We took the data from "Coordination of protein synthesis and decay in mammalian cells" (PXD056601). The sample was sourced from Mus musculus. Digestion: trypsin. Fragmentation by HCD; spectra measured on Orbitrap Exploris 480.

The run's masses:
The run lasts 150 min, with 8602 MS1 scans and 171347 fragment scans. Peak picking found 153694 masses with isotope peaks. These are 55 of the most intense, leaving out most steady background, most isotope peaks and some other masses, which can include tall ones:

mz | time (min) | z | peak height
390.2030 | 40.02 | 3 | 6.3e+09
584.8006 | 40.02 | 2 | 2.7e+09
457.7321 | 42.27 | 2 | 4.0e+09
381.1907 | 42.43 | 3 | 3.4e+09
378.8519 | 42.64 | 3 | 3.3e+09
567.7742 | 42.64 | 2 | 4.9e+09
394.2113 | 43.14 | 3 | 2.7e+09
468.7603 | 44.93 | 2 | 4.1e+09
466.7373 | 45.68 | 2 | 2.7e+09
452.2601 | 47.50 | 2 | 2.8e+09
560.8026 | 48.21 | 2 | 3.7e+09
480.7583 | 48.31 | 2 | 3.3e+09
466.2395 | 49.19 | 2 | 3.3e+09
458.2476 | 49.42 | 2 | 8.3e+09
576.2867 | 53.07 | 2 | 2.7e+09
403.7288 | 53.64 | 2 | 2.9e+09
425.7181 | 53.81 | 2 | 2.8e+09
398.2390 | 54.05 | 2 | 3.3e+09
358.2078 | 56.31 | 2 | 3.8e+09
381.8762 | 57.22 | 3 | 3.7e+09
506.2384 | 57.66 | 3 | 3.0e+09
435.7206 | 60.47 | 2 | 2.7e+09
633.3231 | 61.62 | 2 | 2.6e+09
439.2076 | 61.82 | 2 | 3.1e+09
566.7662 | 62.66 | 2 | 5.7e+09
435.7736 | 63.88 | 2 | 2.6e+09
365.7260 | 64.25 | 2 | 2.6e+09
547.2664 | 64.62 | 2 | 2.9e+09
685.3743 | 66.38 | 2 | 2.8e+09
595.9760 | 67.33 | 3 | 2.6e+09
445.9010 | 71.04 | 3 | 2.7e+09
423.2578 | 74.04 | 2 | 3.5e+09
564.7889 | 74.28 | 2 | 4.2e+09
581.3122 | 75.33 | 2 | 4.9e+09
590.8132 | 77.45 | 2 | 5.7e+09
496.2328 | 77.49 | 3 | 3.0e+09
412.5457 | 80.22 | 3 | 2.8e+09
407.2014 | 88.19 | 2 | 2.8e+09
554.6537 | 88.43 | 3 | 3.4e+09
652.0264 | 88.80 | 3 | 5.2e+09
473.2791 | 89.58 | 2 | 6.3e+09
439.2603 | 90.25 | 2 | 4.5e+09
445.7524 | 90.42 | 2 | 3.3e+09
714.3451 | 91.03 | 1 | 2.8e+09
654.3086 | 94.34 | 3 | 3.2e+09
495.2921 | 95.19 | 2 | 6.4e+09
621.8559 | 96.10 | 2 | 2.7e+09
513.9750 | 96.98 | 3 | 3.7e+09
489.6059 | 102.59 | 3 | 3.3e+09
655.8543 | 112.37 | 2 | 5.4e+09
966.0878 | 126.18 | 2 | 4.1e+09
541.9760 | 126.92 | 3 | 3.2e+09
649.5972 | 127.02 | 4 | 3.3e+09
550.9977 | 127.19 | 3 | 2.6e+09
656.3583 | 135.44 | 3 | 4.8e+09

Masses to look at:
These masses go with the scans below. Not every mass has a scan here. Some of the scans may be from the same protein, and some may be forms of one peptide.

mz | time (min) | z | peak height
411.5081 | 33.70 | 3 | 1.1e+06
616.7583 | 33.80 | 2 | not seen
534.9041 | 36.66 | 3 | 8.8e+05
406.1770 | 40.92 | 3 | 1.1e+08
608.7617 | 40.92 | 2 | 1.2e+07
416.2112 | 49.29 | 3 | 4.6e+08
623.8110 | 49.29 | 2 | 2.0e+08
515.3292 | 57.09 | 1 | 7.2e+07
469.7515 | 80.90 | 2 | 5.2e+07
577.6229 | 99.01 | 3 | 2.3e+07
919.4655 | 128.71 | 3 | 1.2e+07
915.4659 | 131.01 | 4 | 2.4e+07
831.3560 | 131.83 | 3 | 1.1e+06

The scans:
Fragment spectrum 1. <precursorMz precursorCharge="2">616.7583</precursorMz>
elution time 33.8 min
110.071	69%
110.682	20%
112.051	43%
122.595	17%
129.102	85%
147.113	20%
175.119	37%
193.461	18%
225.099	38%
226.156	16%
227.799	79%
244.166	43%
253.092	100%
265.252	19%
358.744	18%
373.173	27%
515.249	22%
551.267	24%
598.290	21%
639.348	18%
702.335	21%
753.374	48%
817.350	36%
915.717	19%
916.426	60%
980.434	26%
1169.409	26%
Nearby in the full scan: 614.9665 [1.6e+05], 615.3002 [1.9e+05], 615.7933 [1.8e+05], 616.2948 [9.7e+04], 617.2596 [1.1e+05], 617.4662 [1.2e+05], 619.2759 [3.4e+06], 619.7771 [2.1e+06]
Possible identities:
- DHYDATAM[Oxidation]HR [90%]
Source protein: 26S proteasome non-ATPase regulatory subunit 10 (Psmd10, Q9Z2X2)
Fragment annotation:
110.07,imm(H)
175.12,y1
225.10,a2
253.09,b2
702.34,y6
817.35,y7
916.43,y8-CH4SO
980.43,y8

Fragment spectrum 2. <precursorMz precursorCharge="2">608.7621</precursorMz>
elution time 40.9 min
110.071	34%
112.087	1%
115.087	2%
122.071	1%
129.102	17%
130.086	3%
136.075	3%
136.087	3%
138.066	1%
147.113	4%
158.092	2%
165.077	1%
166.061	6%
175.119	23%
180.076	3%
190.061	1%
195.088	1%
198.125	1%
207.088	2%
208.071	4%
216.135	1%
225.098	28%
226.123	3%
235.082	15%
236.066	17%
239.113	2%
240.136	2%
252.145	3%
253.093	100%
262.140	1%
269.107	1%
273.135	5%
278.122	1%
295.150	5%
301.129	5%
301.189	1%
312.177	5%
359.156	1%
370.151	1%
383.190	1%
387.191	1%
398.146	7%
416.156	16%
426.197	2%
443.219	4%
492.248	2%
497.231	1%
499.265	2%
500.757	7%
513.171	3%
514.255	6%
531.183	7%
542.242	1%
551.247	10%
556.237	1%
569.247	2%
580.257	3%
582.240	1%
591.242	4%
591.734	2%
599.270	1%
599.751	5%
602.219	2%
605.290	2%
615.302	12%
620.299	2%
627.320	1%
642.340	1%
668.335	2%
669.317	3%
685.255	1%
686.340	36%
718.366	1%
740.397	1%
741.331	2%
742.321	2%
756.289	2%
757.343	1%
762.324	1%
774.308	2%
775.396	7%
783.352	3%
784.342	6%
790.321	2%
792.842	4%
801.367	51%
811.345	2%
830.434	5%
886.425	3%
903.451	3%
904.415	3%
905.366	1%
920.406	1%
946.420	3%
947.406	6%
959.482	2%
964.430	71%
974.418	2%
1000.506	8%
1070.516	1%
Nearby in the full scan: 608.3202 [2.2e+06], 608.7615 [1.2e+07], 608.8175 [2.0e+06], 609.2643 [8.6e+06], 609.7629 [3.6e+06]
Against scan 1, this peptide measures about 15.99 Da lighter. The peaks in common include that scan's b2 and y1. Moved by the same mass: scan 1's y6 to 686.34, y7 to 801.37, y8 to 964.43.
Possible identities:
- DHYDATAMHR [99%]
Source protein: 26S proteasome non-ATPase regulatory subunit 10 (Psmd10, Q9Z2X2)
Fragment annotation:
110.07,imm(H)
112.09,imm(R-NH3)
136.08,imm(Y)
158.09,y1-NH3
175.12,y1
225.10,a2
235.08,b2-H2O
253.09,b2
269.11,int(MH)
273.14,int(HY-CO)
295.15,y2-NH3
301.13,int(HY)
312.18,y2
359.16,int(DATA)
398.15,b3-H2O
416.16,b3
443.22,y3
497.23,y4-NH3
513.17,b4-H2O
514.26,y4
531.18,b4
542.24,y9-H2O++
551.25,y9++
599.75,precursor-H2O++
602.22,b5
615.30,y5
668.34,y6-H2O
669.32,y6-NH3
685.26,b6-H2O
686.34,y6
756.29,b7-H2O
774.31,b7
783.35,y7-H2O
784.34,y7-NH3
801.37,y7
946.42,y8-H2O
947.41,y8-NH3
964.43,y8
Apparently also in the isolation window: SKPQGLTEAER [z=2] - b2 216.14, y5 605.29, y7 775.40, y8 903.45, y9 1000.51

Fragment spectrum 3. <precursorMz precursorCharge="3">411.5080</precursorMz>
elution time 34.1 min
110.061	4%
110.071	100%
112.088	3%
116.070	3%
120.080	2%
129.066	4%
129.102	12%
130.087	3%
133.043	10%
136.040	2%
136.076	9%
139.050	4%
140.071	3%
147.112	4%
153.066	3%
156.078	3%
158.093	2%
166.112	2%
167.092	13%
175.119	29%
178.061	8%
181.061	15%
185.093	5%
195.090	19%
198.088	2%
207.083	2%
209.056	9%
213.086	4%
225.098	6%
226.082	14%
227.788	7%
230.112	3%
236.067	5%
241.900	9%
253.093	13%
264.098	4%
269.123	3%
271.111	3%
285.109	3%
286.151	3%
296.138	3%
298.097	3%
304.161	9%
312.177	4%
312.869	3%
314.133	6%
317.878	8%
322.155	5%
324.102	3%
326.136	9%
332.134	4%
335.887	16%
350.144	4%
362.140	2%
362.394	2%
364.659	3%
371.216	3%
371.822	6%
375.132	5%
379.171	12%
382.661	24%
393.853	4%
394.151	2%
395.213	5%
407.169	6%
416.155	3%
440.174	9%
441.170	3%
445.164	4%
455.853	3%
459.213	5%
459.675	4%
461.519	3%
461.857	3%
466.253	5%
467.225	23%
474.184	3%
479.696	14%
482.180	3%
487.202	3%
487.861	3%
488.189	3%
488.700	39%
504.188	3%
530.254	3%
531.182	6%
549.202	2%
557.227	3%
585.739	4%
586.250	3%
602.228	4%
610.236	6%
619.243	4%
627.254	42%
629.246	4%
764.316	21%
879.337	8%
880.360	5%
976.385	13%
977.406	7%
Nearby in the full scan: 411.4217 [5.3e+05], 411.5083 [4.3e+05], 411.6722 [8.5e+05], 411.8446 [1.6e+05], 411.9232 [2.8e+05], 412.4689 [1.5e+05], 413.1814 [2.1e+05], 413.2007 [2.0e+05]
Compared with scan 2, this peptide measures about 15.99 Da heavier. The peaks in common include scan 2's b2, b3, b4, y1 and y2. Shifted by that mass: scan 2's y3 to 459.21, y4 to 530.25.
Possible identities:
- DHYDATAM[Oxidation]HR [99%]
Source protein: 26S proteasome non-ATPase regulatory subunit 10 (Psmd10, Q9Z2X2)
Fragment annotation:
110.07,imm(H)
112.09,imm(R-NH3)
136.08,imm(Y)
158.09,y1-NH3
175.12,y1
225.10,a2
230.11,y3++
253.09,b2
312.18,y2
395.21,y3-CH4SO
416.16,b3
459.21,y3
466.25,y4-CH4SO
530.25,y4
531.18,b4
Apparently also in the isolation window: ENQTGHPDHC[Carbamidomethyl]YER [z=4] - y2 304.16, y3 467.23, y4 627.25, y5 764.32, y6 879.34

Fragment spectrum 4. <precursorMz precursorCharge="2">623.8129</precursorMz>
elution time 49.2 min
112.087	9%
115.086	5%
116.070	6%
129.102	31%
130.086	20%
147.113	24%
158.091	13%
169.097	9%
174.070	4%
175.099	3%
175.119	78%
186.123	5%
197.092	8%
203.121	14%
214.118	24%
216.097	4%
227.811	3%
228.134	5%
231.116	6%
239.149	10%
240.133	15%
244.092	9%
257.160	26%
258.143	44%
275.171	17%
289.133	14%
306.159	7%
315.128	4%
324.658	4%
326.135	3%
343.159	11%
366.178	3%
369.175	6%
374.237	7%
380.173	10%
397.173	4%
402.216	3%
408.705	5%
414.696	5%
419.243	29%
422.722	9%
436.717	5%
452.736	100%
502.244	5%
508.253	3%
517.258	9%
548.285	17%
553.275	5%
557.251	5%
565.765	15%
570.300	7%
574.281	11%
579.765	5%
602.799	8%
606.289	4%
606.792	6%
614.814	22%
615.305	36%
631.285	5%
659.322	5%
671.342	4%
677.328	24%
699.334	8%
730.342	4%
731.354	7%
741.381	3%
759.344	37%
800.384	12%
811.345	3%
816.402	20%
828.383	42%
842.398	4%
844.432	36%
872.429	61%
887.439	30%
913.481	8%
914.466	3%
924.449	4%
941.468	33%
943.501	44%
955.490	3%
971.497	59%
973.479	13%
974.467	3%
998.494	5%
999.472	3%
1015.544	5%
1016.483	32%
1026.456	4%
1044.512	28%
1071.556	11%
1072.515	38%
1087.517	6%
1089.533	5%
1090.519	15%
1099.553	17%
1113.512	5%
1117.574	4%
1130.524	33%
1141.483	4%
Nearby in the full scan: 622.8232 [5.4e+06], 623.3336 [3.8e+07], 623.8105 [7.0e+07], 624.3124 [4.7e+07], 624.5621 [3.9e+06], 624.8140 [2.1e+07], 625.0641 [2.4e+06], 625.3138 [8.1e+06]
Possible identities:
- VNEAREELMR [99%]
Source protein: ADP-ribosylation factor 1 (Arf1, P84078) (or a close relative)
Fragment annotation:
112.09,imm(R-NH3)
158.09,y1-NH3
175.12,y1
186.12,a2
197.09,b2-NH3
214.12,b2
216.10,int(NE-CO)
244.09,int(NE)
289.13,y2-NH3
306.16,y2
315.13,int(NEA)
326.14,b3-NH3
343.16,b3
397.17,b4-NH3
402.22,y3-NH3
408.71,y6-NH3++
414.70,b7++
419.24,y3
452.74,y7++
508.25,y8-H2O++
517.26,y8++
548.29,y4
553.28,b5-NH3
565.77,y9-NH3++
570.30,b5
574.28,y9++
614.81,precursor-H2O++
615.31,precursor-NH3++
659.32,y5-H2O
671.34,a6
677.33,y5
699.33,b6
800.38,a7
816.40,y6-NH3
828.38,b7
887.44,y7-NH3
924.45,b8-NH3
941.47,b8
1016.48,y8-NH3
1044.51,a9
1072.52,b9
1130.52,y9-NH3
Apparently also in the isolation window: MVDREQLVQK [z=2] - y1 147.11, b2 231.12, y2 275.17, y3 374.24, b4 502.24, b5 631.29, b6 759.34, b7 872.43, b8 971.50, b9 1099.55

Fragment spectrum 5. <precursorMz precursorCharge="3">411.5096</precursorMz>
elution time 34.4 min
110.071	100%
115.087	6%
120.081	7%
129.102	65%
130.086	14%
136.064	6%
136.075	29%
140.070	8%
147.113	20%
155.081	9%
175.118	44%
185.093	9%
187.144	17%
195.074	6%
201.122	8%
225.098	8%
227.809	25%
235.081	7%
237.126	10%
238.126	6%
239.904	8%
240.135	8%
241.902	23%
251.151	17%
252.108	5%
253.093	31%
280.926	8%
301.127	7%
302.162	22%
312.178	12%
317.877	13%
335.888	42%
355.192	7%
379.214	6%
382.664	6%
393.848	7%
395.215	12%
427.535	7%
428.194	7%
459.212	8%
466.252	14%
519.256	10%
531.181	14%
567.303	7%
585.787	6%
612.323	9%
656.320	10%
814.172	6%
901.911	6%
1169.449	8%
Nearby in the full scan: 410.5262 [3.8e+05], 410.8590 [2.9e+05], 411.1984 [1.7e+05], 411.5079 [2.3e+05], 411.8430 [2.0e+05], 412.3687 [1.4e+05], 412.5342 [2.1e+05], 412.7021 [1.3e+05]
The same precursor as scan 3 and at about the same time. Shared peaks include scan 3's b2, b4, y1, y2 and y3.
Possible identities:
- DHYDATAM[Oxidation]HR [95%]
Source protein: 26S proteasome non-ATPase regulatory subunit 10 (Psmd10, Q9Z2X2)
Fragment annotation:
110.07,imm(H)
136.08,imm(Y)
175.12,y1
225.10,a2
235.08,b2-H2O
253.09,b2
312.18,y2
395.22,y3-CH4SO
459.21,y3
466.25,y4-CH4SO
531.18,b4
567.30,y5-CH4SO

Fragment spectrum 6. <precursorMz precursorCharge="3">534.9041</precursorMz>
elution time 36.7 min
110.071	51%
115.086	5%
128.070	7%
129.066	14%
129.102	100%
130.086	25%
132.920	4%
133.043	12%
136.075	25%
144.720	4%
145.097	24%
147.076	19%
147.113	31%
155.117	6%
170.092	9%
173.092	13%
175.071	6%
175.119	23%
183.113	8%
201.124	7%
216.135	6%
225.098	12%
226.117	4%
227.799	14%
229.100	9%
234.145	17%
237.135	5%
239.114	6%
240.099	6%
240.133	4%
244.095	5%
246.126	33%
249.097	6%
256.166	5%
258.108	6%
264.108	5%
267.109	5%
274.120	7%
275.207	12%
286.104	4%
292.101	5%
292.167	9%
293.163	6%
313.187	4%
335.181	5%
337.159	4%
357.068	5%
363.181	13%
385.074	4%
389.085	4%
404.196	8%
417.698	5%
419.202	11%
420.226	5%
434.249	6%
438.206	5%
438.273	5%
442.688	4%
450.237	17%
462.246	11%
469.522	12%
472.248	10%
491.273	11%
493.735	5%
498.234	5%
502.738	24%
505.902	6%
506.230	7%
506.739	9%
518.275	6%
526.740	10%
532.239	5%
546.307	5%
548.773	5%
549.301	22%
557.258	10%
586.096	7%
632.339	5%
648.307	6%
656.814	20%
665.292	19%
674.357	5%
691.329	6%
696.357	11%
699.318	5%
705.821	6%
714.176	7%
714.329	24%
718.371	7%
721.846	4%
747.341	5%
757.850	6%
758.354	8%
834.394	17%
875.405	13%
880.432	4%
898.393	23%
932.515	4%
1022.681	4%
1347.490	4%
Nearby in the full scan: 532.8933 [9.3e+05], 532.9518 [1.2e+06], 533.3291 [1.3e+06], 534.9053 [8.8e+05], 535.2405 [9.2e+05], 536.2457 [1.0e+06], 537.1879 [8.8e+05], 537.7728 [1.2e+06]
Possible identities:
- C[Carbamidomethyl]LSETHGEREPC[Carbamidomethyl]K [99%]
Source protein: E3 SUMO-protein ligase CBX4 (Cbx4, O55187)
Fragment annotation:
110.07,imm(H)
129.10,y1-H2O
130.09,y1-NH3
133.04,a1
147.11,y1
246.13,a2
274.12,b2
404.20,y3
438.21,y7++
506.74,y8++
526.74,b9-H2O++
557.26,y9++
665.29,y11++
721.85,y12++
875.41,y7

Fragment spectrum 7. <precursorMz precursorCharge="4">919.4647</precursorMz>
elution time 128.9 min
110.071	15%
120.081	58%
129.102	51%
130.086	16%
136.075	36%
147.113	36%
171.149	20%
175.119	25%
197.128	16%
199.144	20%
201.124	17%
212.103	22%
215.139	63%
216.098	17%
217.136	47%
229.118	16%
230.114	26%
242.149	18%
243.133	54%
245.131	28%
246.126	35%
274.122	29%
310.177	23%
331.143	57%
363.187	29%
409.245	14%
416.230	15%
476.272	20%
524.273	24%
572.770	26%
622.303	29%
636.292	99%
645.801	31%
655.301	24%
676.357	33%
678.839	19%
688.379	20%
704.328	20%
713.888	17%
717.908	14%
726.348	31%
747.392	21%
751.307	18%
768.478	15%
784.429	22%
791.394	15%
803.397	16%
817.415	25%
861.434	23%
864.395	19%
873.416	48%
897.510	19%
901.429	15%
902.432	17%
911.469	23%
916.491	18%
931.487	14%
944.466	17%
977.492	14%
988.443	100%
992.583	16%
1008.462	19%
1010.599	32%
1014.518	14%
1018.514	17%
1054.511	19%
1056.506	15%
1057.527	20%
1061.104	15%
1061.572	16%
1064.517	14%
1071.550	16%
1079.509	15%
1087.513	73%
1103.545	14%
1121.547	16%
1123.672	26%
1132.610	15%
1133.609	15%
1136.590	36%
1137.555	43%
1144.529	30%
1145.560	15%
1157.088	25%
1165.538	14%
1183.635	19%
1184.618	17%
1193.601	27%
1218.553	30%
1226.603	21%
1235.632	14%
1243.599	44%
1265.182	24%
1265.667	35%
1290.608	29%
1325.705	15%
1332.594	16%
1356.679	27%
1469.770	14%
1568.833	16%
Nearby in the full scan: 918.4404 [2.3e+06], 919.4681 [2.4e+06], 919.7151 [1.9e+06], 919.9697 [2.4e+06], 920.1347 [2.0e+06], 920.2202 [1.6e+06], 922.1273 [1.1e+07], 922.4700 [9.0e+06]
Possible identities:
- MLAEDELRDAVLLVFANKQDLPNAM[Oxidation]NAAEITDK [99%]
Source protein: ADP-ribosylation factor 1 (Arf1, P84078) (or a close relative)
Fragment annotation:
120.08,imm(F)
129.10,y1-H2O
130.09,y1-NH3
147.11,y1
217.14,a2
245.13,b2
363.19,y3
476.27,y4
572.77,b10++
622.30,b11++
645.80,y12++
676.36,y6
678.84,b12++
747.39,y7
861.43,y8
944.47,y9-CH4SO
1008.46,y9
1071.55,y20-CH4SO++
1079.51,y10
1103.55,y20++
1136.59,b20++
1144.53,b10
1184.62,b21-NH3++
1226.60,y12-CH4SO
1243.60,b11
1290.61,y12
1356.68,b12
1469.77,b13
1568.83,b14

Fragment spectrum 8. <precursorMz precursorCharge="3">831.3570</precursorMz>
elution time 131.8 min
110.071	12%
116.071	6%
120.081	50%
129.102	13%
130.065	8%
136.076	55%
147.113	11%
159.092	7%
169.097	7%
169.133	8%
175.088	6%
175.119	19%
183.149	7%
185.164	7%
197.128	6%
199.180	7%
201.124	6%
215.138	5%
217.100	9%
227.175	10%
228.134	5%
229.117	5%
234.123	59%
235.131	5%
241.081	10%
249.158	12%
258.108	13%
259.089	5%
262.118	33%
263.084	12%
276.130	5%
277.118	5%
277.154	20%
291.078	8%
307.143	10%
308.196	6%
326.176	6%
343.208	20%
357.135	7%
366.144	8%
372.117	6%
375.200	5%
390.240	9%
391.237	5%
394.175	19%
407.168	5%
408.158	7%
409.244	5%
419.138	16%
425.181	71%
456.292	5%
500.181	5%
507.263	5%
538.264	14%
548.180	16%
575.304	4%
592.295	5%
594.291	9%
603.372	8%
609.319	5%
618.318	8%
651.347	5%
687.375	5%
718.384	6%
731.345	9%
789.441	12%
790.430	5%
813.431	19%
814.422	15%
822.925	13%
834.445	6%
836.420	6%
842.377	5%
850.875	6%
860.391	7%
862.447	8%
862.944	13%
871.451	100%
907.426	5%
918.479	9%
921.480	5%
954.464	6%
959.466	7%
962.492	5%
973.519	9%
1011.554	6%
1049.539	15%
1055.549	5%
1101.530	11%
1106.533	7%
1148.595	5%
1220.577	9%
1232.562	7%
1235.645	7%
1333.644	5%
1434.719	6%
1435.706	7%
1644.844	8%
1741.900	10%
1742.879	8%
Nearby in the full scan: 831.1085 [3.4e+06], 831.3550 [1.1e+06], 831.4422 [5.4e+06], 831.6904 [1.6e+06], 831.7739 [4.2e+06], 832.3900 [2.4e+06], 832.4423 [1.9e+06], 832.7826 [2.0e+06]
Possible identities:
- C[Pyro-carbamidomethyl]FQEMLEEEEEHEWFIPAR [75%]
Source protein: Polyadenylate-binding protein-interacting protein 2 (Paip2, Q9D6V8), if the peptide is right
Fragment annotation:
110.07,imm(H)
120.08,imm(F)
159.09,imm(W)
175.12,y1
263.08,a2
291.08,b2
343.21,y3
419.14,b3
456.29,y4
548.18,b4
603.37,y5
789.44,y6
842.38,y13-NH3++
850.88,y13++
907.43,y14++
918.48,y7
1055.55,y8

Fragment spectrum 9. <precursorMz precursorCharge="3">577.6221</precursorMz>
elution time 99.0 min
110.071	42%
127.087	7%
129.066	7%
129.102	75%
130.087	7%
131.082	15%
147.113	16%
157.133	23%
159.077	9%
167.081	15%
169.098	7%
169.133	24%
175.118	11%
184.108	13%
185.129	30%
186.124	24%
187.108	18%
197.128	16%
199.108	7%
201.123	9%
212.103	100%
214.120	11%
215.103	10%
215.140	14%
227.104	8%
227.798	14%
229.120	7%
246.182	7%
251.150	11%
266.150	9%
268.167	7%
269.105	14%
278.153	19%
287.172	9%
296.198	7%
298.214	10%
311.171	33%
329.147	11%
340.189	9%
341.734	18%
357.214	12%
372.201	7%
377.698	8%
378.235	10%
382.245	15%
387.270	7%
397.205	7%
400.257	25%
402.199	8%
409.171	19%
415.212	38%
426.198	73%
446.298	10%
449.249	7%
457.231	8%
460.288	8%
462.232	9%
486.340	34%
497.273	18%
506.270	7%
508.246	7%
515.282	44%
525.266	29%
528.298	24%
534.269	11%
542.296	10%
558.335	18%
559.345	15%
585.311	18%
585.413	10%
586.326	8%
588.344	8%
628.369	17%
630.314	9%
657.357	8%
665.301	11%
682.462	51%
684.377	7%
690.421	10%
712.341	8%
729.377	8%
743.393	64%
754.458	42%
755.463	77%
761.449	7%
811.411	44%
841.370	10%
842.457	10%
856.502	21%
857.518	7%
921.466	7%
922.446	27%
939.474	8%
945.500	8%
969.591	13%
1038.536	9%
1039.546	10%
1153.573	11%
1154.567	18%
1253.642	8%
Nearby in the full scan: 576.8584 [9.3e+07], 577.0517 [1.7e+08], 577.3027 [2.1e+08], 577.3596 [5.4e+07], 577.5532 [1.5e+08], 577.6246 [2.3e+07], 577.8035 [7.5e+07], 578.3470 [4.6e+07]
Possible identities: unassigned
A peptide near this m/z would explain some peaks: SAKLDIDVPNVDVQGPELHMK [z=4] - y1 147.11, b2 159.08, y2 278.15, b3 287.17, b4 400.26, y3 415.21, b5 515.28, y4 528.30, b6 628.37, b7 743.39, y7 811.41, b8 842.46, y8 939.47, y9 1038.54, y10 1153.57

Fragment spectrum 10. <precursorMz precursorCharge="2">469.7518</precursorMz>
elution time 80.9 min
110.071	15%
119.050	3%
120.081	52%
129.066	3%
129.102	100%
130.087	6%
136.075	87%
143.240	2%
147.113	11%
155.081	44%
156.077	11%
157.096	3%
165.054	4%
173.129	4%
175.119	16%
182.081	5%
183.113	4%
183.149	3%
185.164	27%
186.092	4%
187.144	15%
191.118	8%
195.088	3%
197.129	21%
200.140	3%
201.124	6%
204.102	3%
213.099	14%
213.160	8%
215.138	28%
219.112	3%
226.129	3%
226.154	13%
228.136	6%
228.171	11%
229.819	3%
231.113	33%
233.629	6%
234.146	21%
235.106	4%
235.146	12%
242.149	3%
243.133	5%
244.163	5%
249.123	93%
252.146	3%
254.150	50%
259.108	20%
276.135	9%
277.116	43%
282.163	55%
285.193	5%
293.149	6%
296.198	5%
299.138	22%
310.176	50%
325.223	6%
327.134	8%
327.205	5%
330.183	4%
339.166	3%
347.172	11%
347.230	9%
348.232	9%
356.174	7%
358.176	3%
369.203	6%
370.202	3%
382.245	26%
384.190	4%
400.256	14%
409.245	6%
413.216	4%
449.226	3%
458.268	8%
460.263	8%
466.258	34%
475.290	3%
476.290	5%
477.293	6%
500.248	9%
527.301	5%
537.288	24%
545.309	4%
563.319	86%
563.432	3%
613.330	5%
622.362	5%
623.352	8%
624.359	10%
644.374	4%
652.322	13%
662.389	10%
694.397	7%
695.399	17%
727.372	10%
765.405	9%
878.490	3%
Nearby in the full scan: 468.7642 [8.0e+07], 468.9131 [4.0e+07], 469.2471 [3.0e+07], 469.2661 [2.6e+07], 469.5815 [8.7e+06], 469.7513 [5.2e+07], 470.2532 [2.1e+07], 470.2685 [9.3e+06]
Possible identities:
- EFVPGVKY [99%]
Source protein: Polyadenylate-binding protein-interacting protein 2 (Paip2, Q9D6V8) (or a close relative)
Fragment annotation:
120.08,imm(F)
136.08,imm(Y)
182.08,y1
249.12,a2
254.15,int(VPG)
259.11,b2-H2O
277.12,b2
282.16,y5++
285.19,int(GVK)
293.15,y2-NH3
310.18,y2
358.18,b3-H2O
382.25,int(PGVK)
409.25,y3
563.32,y5
662.39,y6

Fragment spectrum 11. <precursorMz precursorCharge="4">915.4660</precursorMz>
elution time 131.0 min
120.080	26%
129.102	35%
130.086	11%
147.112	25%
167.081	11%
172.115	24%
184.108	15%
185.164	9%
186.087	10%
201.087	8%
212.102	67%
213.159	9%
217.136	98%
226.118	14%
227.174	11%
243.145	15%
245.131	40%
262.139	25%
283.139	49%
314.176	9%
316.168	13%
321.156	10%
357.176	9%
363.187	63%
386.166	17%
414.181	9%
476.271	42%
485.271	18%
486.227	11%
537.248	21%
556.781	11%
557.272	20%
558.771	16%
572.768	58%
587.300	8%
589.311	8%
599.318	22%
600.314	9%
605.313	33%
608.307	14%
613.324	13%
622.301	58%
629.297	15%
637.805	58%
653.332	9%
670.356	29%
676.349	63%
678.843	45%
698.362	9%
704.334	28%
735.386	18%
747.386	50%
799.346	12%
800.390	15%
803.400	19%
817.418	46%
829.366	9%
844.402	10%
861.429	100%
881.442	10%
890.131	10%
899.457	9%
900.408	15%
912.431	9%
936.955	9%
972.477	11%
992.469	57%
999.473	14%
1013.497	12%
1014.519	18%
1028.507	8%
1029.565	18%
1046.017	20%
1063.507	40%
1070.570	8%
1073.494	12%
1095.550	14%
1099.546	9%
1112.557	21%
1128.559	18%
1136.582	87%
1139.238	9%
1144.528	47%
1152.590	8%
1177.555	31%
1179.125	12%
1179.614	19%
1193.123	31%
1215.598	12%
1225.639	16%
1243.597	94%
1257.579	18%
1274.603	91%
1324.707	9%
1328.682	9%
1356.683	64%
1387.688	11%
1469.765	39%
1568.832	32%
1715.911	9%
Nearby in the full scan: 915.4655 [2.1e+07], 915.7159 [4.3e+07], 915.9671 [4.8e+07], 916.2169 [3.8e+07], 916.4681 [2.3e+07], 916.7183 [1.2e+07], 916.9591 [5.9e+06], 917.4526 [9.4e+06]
Relative to scan 7, the neutral mass is about 15.99 Da lighter. The peaks in common include scan 7's b14, b20++, y1, y3, y4, y6, y7 and y8. Shifted by that mass, divided by the ion's charge: scan 7's y9 to 992.47, y10 to 1063.51, y12 to 1274.60, y12++ to 637.81, y20++ to 1095.55.
Possible identities:
- MLAEDELRDAVLLVFANKQDLPNAMNAAEITDK [99%]
Source protein: ADP-ribosylation factor 1 (Arf1, P84078) (or a close relative)
Fragment annotation:
120.08,imm(F)
129.10,y1-H2O
130.09,y1-NH3
147.11,y1
184.11,int(PN-CO)
185.16,int(VL-CO)
186.09,int(AN)
201.09,int(AE)
212.10,int(PN)
213.16,int(VL)
217.14,a2
227.17,int(LL)
243.15,int(NK)
245.13,b2
262.14,y2
283.14,int(PNA)
316.17,b3
357.18,int(QDL)
363.19,y3
386.17,int(NAAE)
414.18,int(PNAM)
476.27,y4
485.27,int(KQDL)
486.23,int(NKQD)
537.25,b9++
572.77,b10++
587.30,y5-H2O
605.31,y5
622.30,b11++
629.30,y12-NH3++
637.81,y12++
676.35,y6
678.84,b12++
735.39,b13++
747.39,y7
844.40,y8-NH3
861.43,y8
936.96,y17++
972.48,y18++
992.47,y9
1046.02,y19++
1063.51,y10
1073.49,b9
1095.55,y20++
1136.58,b20++
1144.53,b10
1177.56,y11
1193.12,b21++
1215.60,a11
1243.60,b11
1257.58,y12-NH3
1274.60,y12
1328.68,a12
1356.68,b12
1387.69,y13
1469.77,b13
1568.83,b14
1715.91,b15

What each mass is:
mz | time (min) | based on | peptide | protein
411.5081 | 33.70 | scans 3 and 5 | DHYDATAM[Oxidation]HR | Psmd10
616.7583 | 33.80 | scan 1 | DHYDATAM[Oxidation]HR | Psmd10
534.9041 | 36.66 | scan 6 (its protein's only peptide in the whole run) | C[Carbamidomethyl]LSETHGEREPC[Carbamidomethyl]K | Cbx4 (rests on one peptide)
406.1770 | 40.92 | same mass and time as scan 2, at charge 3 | DHYDATAMHR | Psmd10
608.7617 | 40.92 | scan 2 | DHYDATAMHR | Psmd10
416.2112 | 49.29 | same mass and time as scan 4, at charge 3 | VNEAREELMR | Arf1 (or a close relative)
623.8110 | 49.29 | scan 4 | VNEAREELMR | Arf1 (or a close relative)
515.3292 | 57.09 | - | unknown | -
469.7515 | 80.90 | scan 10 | EFVPGVKY | Paip2 (or a close relative)
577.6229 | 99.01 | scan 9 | unknown | -
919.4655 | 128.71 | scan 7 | MLAEDELRDAVLLVFANKQDLPNAM[Oxidation]NAAEITDK | Arf1 (or a close relative)
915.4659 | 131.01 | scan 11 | MLAEDELRDAVLLVFANKQDLPNAMNAAEITDK | Arf1 (or a close relative)
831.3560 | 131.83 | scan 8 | C[Pyro-carbamidomethyl]FQEMLEEEEEHEWFIPAR (uncertain) | Paip2, if the peptide is right

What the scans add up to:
- Scans 4, 7 and 11: 2 peptides of ADP-ribosylation factor 1 (Arf1, P84078). These scans cover residues 100-142 of its 181 residues. Each could also come from a close relative.